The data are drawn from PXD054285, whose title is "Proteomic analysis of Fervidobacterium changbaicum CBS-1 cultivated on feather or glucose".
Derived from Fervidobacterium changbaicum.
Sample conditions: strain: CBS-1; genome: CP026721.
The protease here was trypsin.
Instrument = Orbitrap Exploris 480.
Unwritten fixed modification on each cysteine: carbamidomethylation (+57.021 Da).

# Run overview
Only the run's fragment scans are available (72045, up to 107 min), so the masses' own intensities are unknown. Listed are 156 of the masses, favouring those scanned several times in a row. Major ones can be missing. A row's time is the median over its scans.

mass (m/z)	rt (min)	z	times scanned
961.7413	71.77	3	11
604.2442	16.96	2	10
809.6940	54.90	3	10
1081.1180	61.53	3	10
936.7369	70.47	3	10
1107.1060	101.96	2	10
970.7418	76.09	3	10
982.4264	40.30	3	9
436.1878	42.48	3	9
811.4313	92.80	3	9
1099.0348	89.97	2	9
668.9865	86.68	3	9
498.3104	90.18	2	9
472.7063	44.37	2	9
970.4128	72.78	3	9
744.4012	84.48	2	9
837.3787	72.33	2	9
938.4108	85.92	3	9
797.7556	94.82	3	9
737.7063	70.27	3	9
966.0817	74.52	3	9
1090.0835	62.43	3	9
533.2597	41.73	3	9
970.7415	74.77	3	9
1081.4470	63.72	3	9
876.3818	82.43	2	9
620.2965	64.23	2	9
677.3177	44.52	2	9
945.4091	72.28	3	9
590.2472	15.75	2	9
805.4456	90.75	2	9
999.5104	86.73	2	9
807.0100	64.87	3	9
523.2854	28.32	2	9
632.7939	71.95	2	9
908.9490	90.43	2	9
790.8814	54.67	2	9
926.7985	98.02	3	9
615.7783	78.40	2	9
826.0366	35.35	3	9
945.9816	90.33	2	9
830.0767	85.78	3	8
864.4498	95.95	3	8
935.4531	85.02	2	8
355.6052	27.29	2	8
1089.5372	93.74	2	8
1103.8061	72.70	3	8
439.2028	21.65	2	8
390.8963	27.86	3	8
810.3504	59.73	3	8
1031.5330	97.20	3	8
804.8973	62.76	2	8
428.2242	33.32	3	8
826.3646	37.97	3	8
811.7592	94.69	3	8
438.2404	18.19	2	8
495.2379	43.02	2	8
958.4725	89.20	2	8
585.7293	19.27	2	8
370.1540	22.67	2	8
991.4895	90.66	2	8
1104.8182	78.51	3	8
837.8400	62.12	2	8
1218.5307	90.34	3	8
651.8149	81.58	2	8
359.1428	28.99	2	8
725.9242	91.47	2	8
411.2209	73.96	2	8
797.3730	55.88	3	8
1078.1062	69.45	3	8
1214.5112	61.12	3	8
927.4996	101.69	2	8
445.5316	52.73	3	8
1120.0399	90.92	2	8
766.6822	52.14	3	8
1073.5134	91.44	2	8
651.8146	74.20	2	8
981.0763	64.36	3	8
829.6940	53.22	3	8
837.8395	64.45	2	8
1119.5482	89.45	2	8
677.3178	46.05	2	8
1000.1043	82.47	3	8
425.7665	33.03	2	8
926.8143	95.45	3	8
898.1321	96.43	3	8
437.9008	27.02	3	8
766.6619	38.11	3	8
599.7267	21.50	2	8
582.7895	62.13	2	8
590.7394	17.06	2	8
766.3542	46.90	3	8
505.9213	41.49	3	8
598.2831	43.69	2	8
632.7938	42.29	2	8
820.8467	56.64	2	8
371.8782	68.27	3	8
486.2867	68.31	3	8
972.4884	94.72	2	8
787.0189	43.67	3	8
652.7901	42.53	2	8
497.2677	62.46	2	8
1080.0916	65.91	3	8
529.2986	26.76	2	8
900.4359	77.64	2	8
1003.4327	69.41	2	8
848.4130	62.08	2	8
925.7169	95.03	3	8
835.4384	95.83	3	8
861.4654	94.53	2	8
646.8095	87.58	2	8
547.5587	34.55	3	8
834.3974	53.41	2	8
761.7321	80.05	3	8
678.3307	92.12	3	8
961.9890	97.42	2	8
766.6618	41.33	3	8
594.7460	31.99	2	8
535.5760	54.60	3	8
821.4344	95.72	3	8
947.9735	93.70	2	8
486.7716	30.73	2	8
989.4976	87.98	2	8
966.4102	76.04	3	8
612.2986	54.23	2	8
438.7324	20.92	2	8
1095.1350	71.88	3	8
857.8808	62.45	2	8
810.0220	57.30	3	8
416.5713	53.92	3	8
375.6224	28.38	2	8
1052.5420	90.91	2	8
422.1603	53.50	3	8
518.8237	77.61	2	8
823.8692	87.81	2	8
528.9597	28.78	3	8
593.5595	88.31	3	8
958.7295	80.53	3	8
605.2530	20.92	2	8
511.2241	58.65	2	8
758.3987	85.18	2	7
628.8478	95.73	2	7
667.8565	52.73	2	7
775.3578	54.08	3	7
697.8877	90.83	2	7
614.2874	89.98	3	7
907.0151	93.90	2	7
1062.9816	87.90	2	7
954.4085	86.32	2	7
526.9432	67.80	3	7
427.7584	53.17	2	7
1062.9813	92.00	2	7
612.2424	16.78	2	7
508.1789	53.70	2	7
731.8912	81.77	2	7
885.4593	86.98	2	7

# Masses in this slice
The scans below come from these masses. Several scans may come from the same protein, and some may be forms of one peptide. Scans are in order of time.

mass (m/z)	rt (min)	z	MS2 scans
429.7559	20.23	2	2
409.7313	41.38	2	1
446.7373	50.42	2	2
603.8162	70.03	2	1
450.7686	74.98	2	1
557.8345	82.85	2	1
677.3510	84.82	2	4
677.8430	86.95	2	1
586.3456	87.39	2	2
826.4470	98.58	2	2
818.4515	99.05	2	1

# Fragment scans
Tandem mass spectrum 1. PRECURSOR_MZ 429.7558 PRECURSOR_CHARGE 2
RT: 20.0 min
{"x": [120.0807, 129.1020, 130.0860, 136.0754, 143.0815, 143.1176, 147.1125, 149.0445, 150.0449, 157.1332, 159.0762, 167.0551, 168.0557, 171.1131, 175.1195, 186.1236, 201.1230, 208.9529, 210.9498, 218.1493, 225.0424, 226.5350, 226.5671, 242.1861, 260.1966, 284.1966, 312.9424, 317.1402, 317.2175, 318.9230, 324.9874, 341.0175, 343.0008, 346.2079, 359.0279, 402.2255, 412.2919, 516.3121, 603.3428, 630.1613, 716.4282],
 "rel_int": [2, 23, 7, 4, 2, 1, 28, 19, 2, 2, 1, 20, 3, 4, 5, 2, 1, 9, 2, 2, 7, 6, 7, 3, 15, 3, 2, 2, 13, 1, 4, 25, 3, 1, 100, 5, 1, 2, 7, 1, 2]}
Assignments:
y1: 147.1125
y2: 218.1493
y3: 346.2079
y5: 516.3121
y6: 603.3428
y7: 716.4282
b2: 143.0815
y1-H2O: 129.1020
y1-NH3: 130.0860
y2-NH3: 201.1230
Proposed sequence: AAISAVQAK, probable
Source protein: YeeE/YedE family protein (CBS1_01885, A0ABX5QQ89)

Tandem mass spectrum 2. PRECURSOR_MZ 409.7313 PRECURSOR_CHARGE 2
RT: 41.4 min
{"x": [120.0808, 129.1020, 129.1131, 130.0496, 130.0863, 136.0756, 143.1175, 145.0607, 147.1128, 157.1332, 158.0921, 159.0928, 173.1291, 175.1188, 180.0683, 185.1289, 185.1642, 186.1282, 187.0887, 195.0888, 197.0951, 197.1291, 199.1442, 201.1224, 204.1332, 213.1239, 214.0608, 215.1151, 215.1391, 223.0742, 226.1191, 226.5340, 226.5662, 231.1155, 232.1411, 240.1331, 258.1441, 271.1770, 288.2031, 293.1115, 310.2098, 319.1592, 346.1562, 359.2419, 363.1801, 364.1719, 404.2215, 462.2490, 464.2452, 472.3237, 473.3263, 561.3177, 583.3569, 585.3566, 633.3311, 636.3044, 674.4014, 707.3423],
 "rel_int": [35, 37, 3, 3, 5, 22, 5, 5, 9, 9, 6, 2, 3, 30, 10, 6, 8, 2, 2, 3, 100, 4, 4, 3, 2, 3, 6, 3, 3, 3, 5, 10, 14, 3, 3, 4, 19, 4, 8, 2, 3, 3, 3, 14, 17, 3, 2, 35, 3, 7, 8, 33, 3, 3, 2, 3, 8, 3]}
Assignments:
y1: 175.1188
y2: 232.1411
y3: 363.1801
y4: 462.2490
y5: 561.3177
y6: 674.4014
b2: 145.0607
b3: 258.1441
y1-NH3: 158.0921
y2-NH3: 215.1151
y3-NH3: 346.1562
b3-H2O: 240.1331
Imm-R: 129.1131
Proposed sequence: SGLVVMGR, secure
Source protein: Dihydrofolate reductase (CBS1_08115, A0ABX5QTB9)

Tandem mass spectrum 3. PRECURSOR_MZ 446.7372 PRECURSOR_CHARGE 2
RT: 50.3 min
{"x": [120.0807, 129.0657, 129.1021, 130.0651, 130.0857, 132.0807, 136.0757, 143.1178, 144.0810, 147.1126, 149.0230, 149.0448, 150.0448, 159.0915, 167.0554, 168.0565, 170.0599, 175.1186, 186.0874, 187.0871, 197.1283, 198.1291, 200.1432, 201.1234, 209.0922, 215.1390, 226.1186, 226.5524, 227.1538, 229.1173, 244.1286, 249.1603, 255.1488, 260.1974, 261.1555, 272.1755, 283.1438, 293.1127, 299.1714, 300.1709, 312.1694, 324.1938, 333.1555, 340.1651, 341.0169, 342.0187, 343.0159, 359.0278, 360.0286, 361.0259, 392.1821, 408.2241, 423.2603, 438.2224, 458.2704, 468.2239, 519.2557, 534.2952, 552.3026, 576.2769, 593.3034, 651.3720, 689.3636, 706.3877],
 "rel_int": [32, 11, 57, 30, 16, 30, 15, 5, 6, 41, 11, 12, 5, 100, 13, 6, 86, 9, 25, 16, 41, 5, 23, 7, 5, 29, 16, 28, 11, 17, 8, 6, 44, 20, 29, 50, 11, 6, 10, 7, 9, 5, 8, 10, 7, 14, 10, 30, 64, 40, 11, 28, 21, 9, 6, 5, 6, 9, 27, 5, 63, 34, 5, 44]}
Assignments:
y1: 147.1126
y2: 261.1555
y3: 408.2241
y5: 593.3034
y6: 706.3877
b2: 300.1709
y1-H2O: 129.1021
y1-NH3: 130.0857
y2-NH3: 244.1286
y4-NH3: 519.2557
y5-NH3: 576.2769
y6-NH3: 689.3636
b4-NH3: 468.2239
a2: 272.1755
parent-NH3^2: 438.2224
int(LGQ): 299.1714
int(GQF): 333.1555
Imm-F: 120.0807
Imm-W: 159.0915
Proposed sequence: WLGQFNK, secure
Source protein: YeeE/YedE family protein (CBS1_01885, A0ABX5QQ89)

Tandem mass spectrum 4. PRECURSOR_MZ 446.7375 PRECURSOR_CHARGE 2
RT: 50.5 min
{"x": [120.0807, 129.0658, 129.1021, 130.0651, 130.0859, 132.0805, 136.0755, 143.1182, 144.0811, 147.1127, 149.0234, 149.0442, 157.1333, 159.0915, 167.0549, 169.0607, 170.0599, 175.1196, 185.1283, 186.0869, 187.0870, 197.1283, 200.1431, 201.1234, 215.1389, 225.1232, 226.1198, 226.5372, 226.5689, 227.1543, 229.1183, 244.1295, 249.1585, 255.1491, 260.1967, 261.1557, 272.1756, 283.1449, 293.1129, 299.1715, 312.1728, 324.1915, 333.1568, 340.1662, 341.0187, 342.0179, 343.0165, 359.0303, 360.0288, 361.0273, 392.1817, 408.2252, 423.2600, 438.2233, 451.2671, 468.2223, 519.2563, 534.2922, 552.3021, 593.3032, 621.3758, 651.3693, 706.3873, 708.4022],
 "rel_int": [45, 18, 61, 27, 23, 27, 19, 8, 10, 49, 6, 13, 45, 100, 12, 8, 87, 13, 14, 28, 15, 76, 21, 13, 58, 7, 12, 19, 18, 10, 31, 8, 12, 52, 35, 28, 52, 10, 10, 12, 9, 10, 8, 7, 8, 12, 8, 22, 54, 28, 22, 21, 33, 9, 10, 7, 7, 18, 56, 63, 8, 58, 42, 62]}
Same precursor as scan 3 and at about the same time. Recurring here: that scan's y1, y2, y3, y5 and y6.
Assignments:
y1: 147.1127
y2: 261.1557
y3: 408.2252
y5: 593.3032
y6: 706.3873
y1-H2O: 129.1021
y1-NH3: 130.0859
y2-NH3: 244.1295
y4-NH3: 519.2563
b4-NH3: 468.2223
a2: 272.1756
parent-NH3^2: 438.2233
int(LGQ): 299.1715
int(GQF): 333.1568
Imm-F: 120.0807
Imm-W: 159.0915
Proposed sequence: WLGQFNK, secure
Source protein: YeeE/YedE family protein (CBS1_01885, A0ABX5QQ89)

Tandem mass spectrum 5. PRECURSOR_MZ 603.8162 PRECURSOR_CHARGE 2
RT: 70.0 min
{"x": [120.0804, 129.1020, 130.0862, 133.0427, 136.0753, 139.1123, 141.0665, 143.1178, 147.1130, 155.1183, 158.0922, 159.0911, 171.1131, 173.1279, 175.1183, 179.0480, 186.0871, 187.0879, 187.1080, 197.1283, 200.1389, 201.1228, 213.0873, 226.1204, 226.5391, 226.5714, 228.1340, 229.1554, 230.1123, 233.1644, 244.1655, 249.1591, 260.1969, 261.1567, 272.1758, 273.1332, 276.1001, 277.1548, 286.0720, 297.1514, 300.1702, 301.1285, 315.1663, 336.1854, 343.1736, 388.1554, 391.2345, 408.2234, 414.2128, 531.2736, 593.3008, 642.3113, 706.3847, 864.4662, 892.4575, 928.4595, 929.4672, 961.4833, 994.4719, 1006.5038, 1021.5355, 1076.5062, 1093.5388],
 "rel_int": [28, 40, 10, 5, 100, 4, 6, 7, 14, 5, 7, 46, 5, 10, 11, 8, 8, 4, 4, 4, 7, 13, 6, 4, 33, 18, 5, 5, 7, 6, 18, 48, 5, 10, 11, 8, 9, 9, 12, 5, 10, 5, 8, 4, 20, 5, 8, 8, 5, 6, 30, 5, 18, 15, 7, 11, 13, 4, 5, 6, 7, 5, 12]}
Relative to scan 4, the neutral mass is about 314.16 Da heavier. Shared peaks include that scan's y1, y2, y3, y5 and y6.
Assignments:
y1: 147.1130
y2: 261.1567
y3: 408.2234
y5: 593.3008
y5^2: 297.1514
y6: 706.3847
y7: 892.4575
y8: 1006.5038
y9: 1093.5388
b2: 201.1228
b3: 315.1663
y1-H2O: 129.1020
y1-NH3: 130.0862
y9-NH3: 1076.5062
b8-H2O: 928.4595
b8-NH3: 929.4672
a2: 173.1279
int(NWL): 414.2128
Imm-F: 120.0804
Imm-W: 159.0911
Proposed sequence: ISNWLGQFNK, secure
Source protein: YeeE/YedE family protein (CBS1_01885, A0ABX5QQ89)

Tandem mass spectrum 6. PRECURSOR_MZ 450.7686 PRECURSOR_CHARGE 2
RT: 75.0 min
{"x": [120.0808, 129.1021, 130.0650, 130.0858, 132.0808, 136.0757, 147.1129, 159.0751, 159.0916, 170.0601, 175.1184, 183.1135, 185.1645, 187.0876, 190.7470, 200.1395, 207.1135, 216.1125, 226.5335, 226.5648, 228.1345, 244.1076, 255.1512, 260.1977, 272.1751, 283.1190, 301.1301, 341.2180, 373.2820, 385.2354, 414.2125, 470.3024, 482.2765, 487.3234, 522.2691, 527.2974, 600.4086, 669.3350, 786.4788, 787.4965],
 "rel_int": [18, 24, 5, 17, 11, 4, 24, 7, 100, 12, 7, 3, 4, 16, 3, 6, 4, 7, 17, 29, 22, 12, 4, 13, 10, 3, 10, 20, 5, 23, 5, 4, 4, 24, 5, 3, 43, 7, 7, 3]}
Assignments:
y1: 147.1129
y2: 260.1977
y3: 373.2820
y4: 487.3234
y5: 600.4086
y6: 786.4788
b3: 301.1301
b4: 414.2125
y1-H2O: 129.1021
y1-NH3: 130.0858
y4-NH3: 470.3024
y6-NH3^2: 385.2354
b3-H2O: 283.1190
int(IN-CO): 200.1395
int(GW-CO): 216.1125
int(IN): 228.1345
int(GW): 244.1076
int(INL): 341.2180
int(WINL): 527.2974
Imm-W: 159.0916
Proposed sequence: GGWINLIK, secure
Source protein: YeeE/YedE family protein (CBS1_01885, A0ABX5QQ89)

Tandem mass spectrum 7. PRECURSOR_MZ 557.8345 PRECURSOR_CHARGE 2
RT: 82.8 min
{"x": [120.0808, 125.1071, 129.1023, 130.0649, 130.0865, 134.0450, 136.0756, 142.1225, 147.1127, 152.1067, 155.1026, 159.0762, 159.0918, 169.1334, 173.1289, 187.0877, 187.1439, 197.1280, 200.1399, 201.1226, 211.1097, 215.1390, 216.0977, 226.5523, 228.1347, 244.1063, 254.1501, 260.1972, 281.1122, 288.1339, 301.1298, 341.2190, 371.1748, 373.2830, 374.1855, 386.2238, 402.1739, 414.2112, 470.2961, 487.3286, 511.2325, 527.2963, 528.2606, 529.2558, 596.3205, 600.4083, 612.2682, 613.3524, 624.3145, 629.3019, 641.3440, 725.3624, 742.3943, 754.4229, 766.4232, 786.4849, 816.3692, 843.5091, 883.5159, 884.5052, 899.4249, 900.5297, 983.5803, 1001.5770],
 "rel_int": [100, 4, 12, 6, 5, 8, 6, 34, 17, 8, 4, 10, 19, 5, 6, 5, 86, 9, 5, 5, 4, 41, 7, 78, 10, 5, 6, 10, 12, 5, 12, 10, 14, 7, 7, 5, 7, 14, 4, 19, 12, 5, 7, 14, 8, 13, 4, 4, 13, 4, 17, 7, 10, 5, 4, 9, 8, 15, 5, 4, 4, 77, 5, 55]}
Against scan 6, the neutral mass is about 214.13 Da heavier. Recurring here: that scan's y1, y2, y3, y4, y5 and y6.
Assignments:
y1: 147.1127
y2: 260.1972
y3: 373.2830
y4: 487.3286
y5: 600.4083
y6: 786.4849
y7: 843.5091
y8: 900.5297
y9: 1001.5770
b2: 215.1390
b7: 742.3943
y1-H2O: 129.1023
y1-NH3: 130.0865
y4-NH3: 470.2961
b2-H2O: 197.1280
b3-H2O: 254.1501
b7-NH3: 725.3624
a2: 187.1439
int(TG): 159.0762
int(IN-CO): 200.1399
int(TGG): 216.0977
int(IN): 228.1347
int(GW): 244.1063
int(GGW): 301.1298
int(INL): 341.2190
int(WIN): 414.2112
int(WINL): 527.2963
Imm-W: 159.0918
Proposed sequence: ITGGWINLIK, secure
Source protein: YeeE/YedE family protein (CBS1_01885, A0ABX5QQ89)

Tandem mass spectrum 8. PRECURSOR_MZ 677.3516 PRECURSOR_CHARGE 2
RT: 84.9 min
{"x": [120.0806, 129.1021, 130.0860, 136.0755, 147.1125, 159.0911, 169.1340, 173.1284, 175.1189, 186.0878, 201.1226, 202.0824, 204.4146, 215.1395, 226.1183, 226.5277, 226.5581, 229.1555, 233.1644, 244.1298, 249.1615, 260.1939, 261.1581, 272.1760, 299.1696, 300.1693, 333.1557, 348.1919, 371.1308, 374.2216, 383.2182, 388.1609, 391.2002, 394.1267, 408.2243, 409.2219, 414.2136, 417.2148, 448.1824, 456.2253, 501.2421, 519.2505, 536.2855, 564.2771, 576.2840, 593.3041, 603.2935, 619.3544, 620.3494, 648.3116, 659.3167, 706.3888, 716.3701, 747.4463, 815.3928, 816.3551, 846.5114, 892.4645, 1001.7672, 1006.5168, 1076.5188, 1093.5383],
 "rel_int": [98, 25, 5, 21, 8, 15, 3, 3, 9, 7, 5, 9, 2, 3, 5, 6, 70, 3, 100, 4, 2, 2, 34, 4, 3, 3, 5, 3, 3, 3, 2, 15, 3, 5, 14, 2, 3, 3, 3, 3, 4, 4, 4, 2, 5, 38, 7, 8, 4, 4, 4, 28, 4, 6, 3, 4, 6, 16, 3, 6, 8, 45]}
Compared with scan 5, the neutral mass is about 147.07 Da heavier. Recurring here: scan 5's y1, y3, y5, y6, y7 and y8. Moved by the same mass: that scan's b2 to 348.1919 (b3 here).
Assignments:
y1: 147.1125
y3: 408.2243
y4: 536.2855
y5: 593.3041
y6: 706.3888
y7: 892.4645
y8: 1006.5168
b2: 261.1581
b3: 348.1919
b5: 648.3116
b9: 1093.5383
y1-H2O: 129.1021
y1-NH3: 130.0860
y2-NH3: 244.1298
y3-NH3: 391.2002
y4-NH3: 519.2505
y5-NH3: 576.2840
b9-NH3: 1076.5188
a2: 233.1644
int(IS-CO): 173.1284
int(GQ): 186.0878
int(IS): 201.1226
int(SN): 202.0824
int(WL-CO): 272.1760
int(LGQ): 299.1696
int(WL): 300.1693
int(GQF): 333.1557
int(SNW): 388.1609
int(NWL): 414.2136
int(ISNW): 501.2421
Imm-F: 120.0806
Imm-W: 159.0911
Proposed sequence: FISNWLGQFNK, secure
Source protein: YeeE/YedE family protein (CBS1_01885, A0ABX5QQ89)

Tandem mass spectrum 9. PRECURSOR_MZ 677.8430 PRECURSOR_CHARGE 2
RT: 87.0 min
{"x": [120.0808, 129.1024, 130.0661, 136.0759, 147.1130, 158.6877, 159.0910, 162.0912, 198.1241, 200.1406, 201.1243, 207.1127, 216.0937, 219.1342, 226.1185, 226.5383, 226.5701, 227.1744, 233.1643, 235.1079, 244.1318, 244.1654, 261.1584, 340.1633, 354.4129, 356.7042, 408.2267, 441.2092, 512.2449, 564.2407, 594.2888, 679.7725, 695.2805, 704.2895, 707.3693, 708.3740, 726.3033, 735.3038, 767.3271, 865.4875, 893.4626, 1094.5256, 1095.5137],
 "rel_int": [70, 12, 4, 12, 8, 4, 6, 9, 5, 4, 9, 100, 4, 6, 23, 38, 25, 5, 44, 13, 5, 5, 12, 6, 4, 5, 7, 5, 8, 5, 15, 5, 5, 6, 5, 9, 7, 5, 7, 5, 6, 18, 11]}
Compared with scan 8, this peptide measures about 0.98 Da heavier. The peaks in common include scan 8's b2, y1 and y3. Shifted by that mass: that scan's b9 to 1094.5256, y5 to 594.2888, y6 to 707.3693, y7 to 893.4626.
Assignments:
y1: 147.1130
y3: 408.2267
y5: 594.2888
y6: 707.3693
y7: 893.4626
b2: 261.1584
b9: 1094.5256
y1-H2O: 129.1024
y2-NH3: 244.1318
a2: 233.1643
Imm-F: 120.0808
Imm-W: 159.0910
Proposed sequence: FISNWLGQ[Deamidated]FNK, favoured or FISNWLGQFN[Deamidated]K, outside chance
The fragments leave the site open.
Source protein: YeeE/YedE family protein (CBS1_01885, A0ABX5QQ89)

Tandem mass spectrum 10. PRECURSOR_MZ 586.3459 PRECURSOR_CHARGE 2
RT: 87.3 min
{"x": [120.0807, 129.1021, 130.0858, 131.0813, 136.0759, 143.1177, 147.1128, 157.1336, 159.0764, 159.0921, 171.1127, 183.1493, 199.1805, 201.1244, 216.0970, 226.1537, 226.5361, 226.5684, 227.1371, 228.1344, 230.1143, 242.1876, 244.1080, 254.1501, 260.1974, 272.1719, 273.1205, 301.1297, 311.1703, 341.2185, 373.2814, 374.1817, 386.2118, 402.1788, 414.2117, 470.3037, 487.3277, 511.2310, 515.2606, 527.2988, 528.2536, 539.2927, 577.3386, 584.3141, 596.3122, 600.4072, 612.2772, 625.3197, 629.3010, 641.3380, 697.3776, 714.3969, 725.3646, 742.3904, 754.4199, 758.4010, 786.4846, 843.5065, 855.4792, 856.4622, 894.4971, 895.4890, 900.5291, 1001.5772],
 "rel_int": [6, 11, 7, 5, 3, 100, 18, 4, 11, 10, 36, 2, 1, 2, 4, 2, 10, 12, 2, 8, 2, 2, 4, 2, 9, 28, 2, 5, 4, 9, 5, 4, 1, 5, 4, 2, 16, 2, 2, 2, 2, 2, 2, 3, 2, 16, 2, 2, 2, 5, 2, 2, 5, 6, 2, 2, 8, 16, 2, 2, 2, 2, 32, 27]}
Relative to scan 7, the neutral mass is about 57.02 Da heavier. Recurring here: scan 7's y2, y3, y4, y5, y6, y7, y8 and y9.
Assignments:
y1: 147.1128
y2: 260.1974
y3: 373.2814
y4: 487.3277
y5: 600.4072
y6: 786.4846
y7: 843.5065
y8: 900.5291
y9: 1001.5772
b2: 171.1127
y1-H2O: 129.1021
y1-NH3: 130.0858
y2-H2O: 242.1876
b3-H2O: 254.1501
b4-H2O: 311.1703
a2: 143.1177
parent-H2O^2: 577.3386
int(TG-CO): 131.0813
int(TG): 159.0764
int(TGG): 216.0970
int(IN): 228.1344
int(GW): 244.1080
int(GGW): 301.1297
int(INL): 341.2185
int(TGGW): 402.1788
int(WIN): 414.2117
int(WINL): 527.2988
Imm-W: 159.0921
Proposed sequence: GITGGWINLIK, secure
Source protein: YeeE/YedE family protein (CBS1_01885, A0ABX5QQ89)

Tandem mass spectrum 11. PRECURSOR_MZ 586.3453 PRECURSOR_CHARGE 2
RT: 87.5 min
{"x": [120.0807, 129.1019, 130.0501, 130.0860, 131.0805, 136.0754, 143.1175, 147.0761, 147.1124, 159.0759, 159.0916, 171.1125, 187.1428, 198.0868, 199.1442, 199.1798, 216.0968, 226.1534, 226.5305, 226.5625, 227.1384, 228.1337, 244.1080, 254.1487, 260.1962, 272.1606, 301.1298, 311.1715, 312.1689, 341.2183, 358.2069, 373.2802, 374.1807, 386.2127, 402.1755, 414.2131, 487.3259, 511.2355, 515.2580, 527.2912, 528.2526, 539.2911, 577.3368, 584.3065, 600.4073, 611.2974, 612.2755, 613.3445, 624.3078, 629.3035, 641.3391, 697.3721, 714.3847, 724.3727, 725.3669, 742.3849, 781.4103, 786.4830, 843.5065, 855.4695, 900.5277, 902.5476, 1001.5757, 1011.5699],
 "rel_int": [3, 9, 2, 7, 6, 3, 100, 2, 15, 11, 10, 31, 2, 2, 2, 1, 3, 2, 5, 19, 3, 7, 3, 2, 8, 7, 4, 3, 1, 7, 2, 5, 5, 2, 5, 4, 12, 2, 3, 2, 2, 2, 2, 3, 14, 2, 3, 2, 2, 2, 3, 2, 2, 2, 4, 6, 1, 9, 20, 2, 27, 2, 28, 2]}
The same precursor as scan 10 and at about the same time. The peaks in common include that scan's y2, y3, y4, y5, y6, y7, y8 and y9.
Assignments:
y1: 147.1124
y2: 260.1962
y3: 373.2802
y4: 487.3259
y5: 600.4073
y6: 786.4830
y7: 843.5065
y8: 900.5277
y9: 1001.5757
b2: 171.1125
b3: 272.1606
y1-H2O: 129.1019
y1-NH3: 130.0860
b3-H2O: 254.1487
b4-H2O: 311.1715
a2: 143.1175
parent-H2O^2: 577.3368
int(TG-CO): 131.0805
int(TG): 159.0759
int(TGG-H2O): 198.0868
int(TGG): 216.0968
int(IN): 228.1337
int(GW): 244.1080
int(GGW): 301.1298
int(INL): 341.2183
int(TGGW): 402.1755
int(WIN): 414.2131
Imm-W: 159.0916
Proposed sequence: GITGGWINLIK, secure
Source protein: YeeE/YedE family protein (CBS1_01885, A0ABX5QQ89)

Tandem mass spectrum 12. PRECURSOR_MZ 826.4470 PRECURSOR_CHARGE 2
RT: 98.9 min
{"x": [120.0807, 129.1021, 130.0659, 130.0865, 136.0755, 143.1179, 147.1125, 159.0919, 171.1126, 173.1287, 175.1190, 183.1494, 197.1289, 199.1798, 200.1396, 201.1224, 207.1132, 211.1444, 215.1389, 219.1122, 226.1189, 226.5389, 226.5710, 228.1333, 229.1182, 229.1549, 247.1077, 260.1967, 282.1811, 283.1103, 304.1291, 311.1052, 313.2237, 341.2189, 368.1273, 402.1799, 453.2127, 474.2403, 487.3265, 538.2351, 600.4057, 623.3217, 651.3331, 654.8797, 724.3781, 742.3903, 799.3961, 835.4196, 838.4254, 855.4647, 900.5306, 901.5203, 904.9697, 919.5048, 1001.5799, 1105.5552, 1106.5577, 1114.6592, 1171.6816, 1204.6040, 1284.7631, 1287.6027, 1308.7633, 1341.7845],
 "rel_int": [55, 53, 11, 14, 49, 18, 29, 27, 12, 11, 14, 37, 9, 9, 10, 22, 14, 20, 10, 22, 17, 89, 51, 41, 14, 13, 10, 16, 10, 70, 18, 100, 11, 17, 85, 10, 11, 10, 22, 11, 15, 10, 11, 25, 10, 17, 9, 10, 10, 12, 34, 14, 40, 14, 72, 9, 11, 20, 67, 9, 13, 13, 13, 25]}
Compared with scan 10, the neutral mass is about 480.20 Da heavier. Recurring here: that scan's y1, y2, y4, y5, y8 and y9.
Assignments:
y1: 147.1125
y2: 260.1967
y4: 487.3265
y5: 600.4057
y8: 900.5306
y9: 1001.5799
y10: 1114.6592
y11: 1171.6816
y12: 1284.7631
y13: 1341.7845
b2: 311.1052
b3: 368.1273
b5: 538.2351
y1-H2O: 129.1021
y1-NH3: 130.0865
b2-CH4SO: 247.1077
b3-CH4SO: 304.1291
a2: 283.1103
int(GL-CO): 143.1179
int(GL): 171.1126
int(IT-H2O): 197.1289
int(IN-CO): 200.1396
int(IT): 215.1389
int(IN): 228.1333
int(INL): 341.2189
int(TGGW): 402.1799
Imm-Y: 136.0755
Imm-W: 159.0919
Proposed sequence: M[Oxidation]YGLGITGGWINLIK, secure
Source protein: YeeE/YedE family protein (CBS1_01885, A0ABX5QQ89)

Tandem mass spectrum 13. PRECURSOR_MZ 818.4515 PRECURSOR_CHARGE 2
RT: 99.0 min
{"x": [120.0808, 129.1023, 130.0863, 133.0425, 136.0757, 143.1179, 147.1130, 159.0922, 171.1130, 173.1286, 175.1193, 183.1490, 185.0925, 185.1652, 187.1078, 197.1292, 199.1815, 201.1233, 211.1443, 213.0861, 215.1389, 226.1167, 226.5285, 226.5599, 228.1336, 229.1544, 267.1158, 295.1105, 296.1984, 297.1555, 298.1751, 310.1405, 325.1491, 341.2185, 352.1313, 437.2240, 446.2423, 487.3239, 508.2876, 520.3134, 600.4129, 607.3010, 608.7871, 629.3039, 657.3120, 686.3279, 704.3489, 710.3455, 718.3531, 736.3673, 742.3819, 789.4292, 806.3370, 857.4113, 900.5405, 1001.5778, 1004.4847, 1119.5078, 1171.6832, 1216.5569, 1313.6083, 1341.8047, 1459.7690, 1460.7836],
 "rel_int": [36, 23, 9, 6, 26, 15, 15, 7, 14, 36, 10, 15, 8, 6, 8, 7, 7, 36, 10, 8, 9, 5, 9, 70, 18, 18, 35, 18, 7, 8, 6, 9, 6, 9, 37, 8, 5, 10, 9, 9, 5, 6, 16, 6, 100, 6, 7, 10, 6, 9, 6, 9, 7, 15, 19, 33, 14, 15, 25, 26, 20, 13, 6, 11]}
Compared with scan 12, the neutral mass is about 15.99 Da lighter. Shared peaks include that scan's y1, y4, y5, y8, y9, y11 and y13. Moved by the same mass: scan 12's b2 to 295.1105, b3 to 352.1313.
Assignments:
y1: 147.1130
y4: 487.3239
y5: 600.4129
y8: 900.5405
y9: 1001.5778
y11: 1171.6832
y13: 1341.8047
b2: 295.1105
b3: 352.1313
b7: 736.3673
y1-H2O: 129.1023
y1-NH3: 130.0863
b7-H2O: 718.3531
a2: 267.1158
int(GLG): 228.1336
int(INL): 341.2185
Imm-Y: 136.0757
Imm-W: 159.0922
Proposed sequence: MYGLGITGGWINLIK, secure
Source protein: YeeE/YedE family protein (CBS1_01885, A0ABX5QQ89)

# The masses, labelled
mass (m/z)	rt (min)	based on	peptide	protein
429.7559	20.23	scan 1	AAISAVQAK	YeeE/YedE family protein (A0ABX5QQ89)
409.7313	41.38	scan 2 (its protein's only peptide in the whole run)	SGLVVMGR	Dihydrofolate reductase (A0ABX5QTB9) (rests on one peptide)
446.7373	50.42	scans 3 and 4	WLGQFNK	YeeE/YedE family protein (A0ABX5QQ89)
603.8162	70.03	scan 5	ISNWLGQFNK	YeeE/YedE family protein (A0ABX5QQ89)
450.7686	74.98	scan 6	GGWINLIK	YeeE/YedE family protein (A0ABX5QQ89)
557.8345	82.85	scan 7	ITGGWINLIK	YeeE/YedE family protein (A0ABX5QQ89)
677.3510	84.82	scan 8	FISNWLGQFNK	YeeE/YedE family protein (A0ABX5QQ89)
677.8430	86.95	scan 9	FISNWLGQ[Deamidated]FNK (site uncertain)	YeeE/YedE family protein (A0ABX5QQ89)
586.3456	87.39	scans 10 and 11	GITGGWINLIK	YeeE/YedE family protein (A0ABX5QQ89)
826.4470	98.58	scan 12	M[Oxidation]YGLGITGGWINLIK	YeeE/YedE family protein (A0ABX5QQ89)
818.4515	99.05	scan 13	MYGLGITGGWINLIK	YeeE/YedE family protein (A0ABX5QQ89)

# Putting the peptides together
- Scans 1, 3, 4, 5, 6, 7, 8, 9, 10, 11, 12 and 13: 8 peptides of YeeE/YedE family protein (CBS1_01885, A0ABX5QQ89). These scans cover residues 127-137, 216-230 and 252-260 of its 331 residues.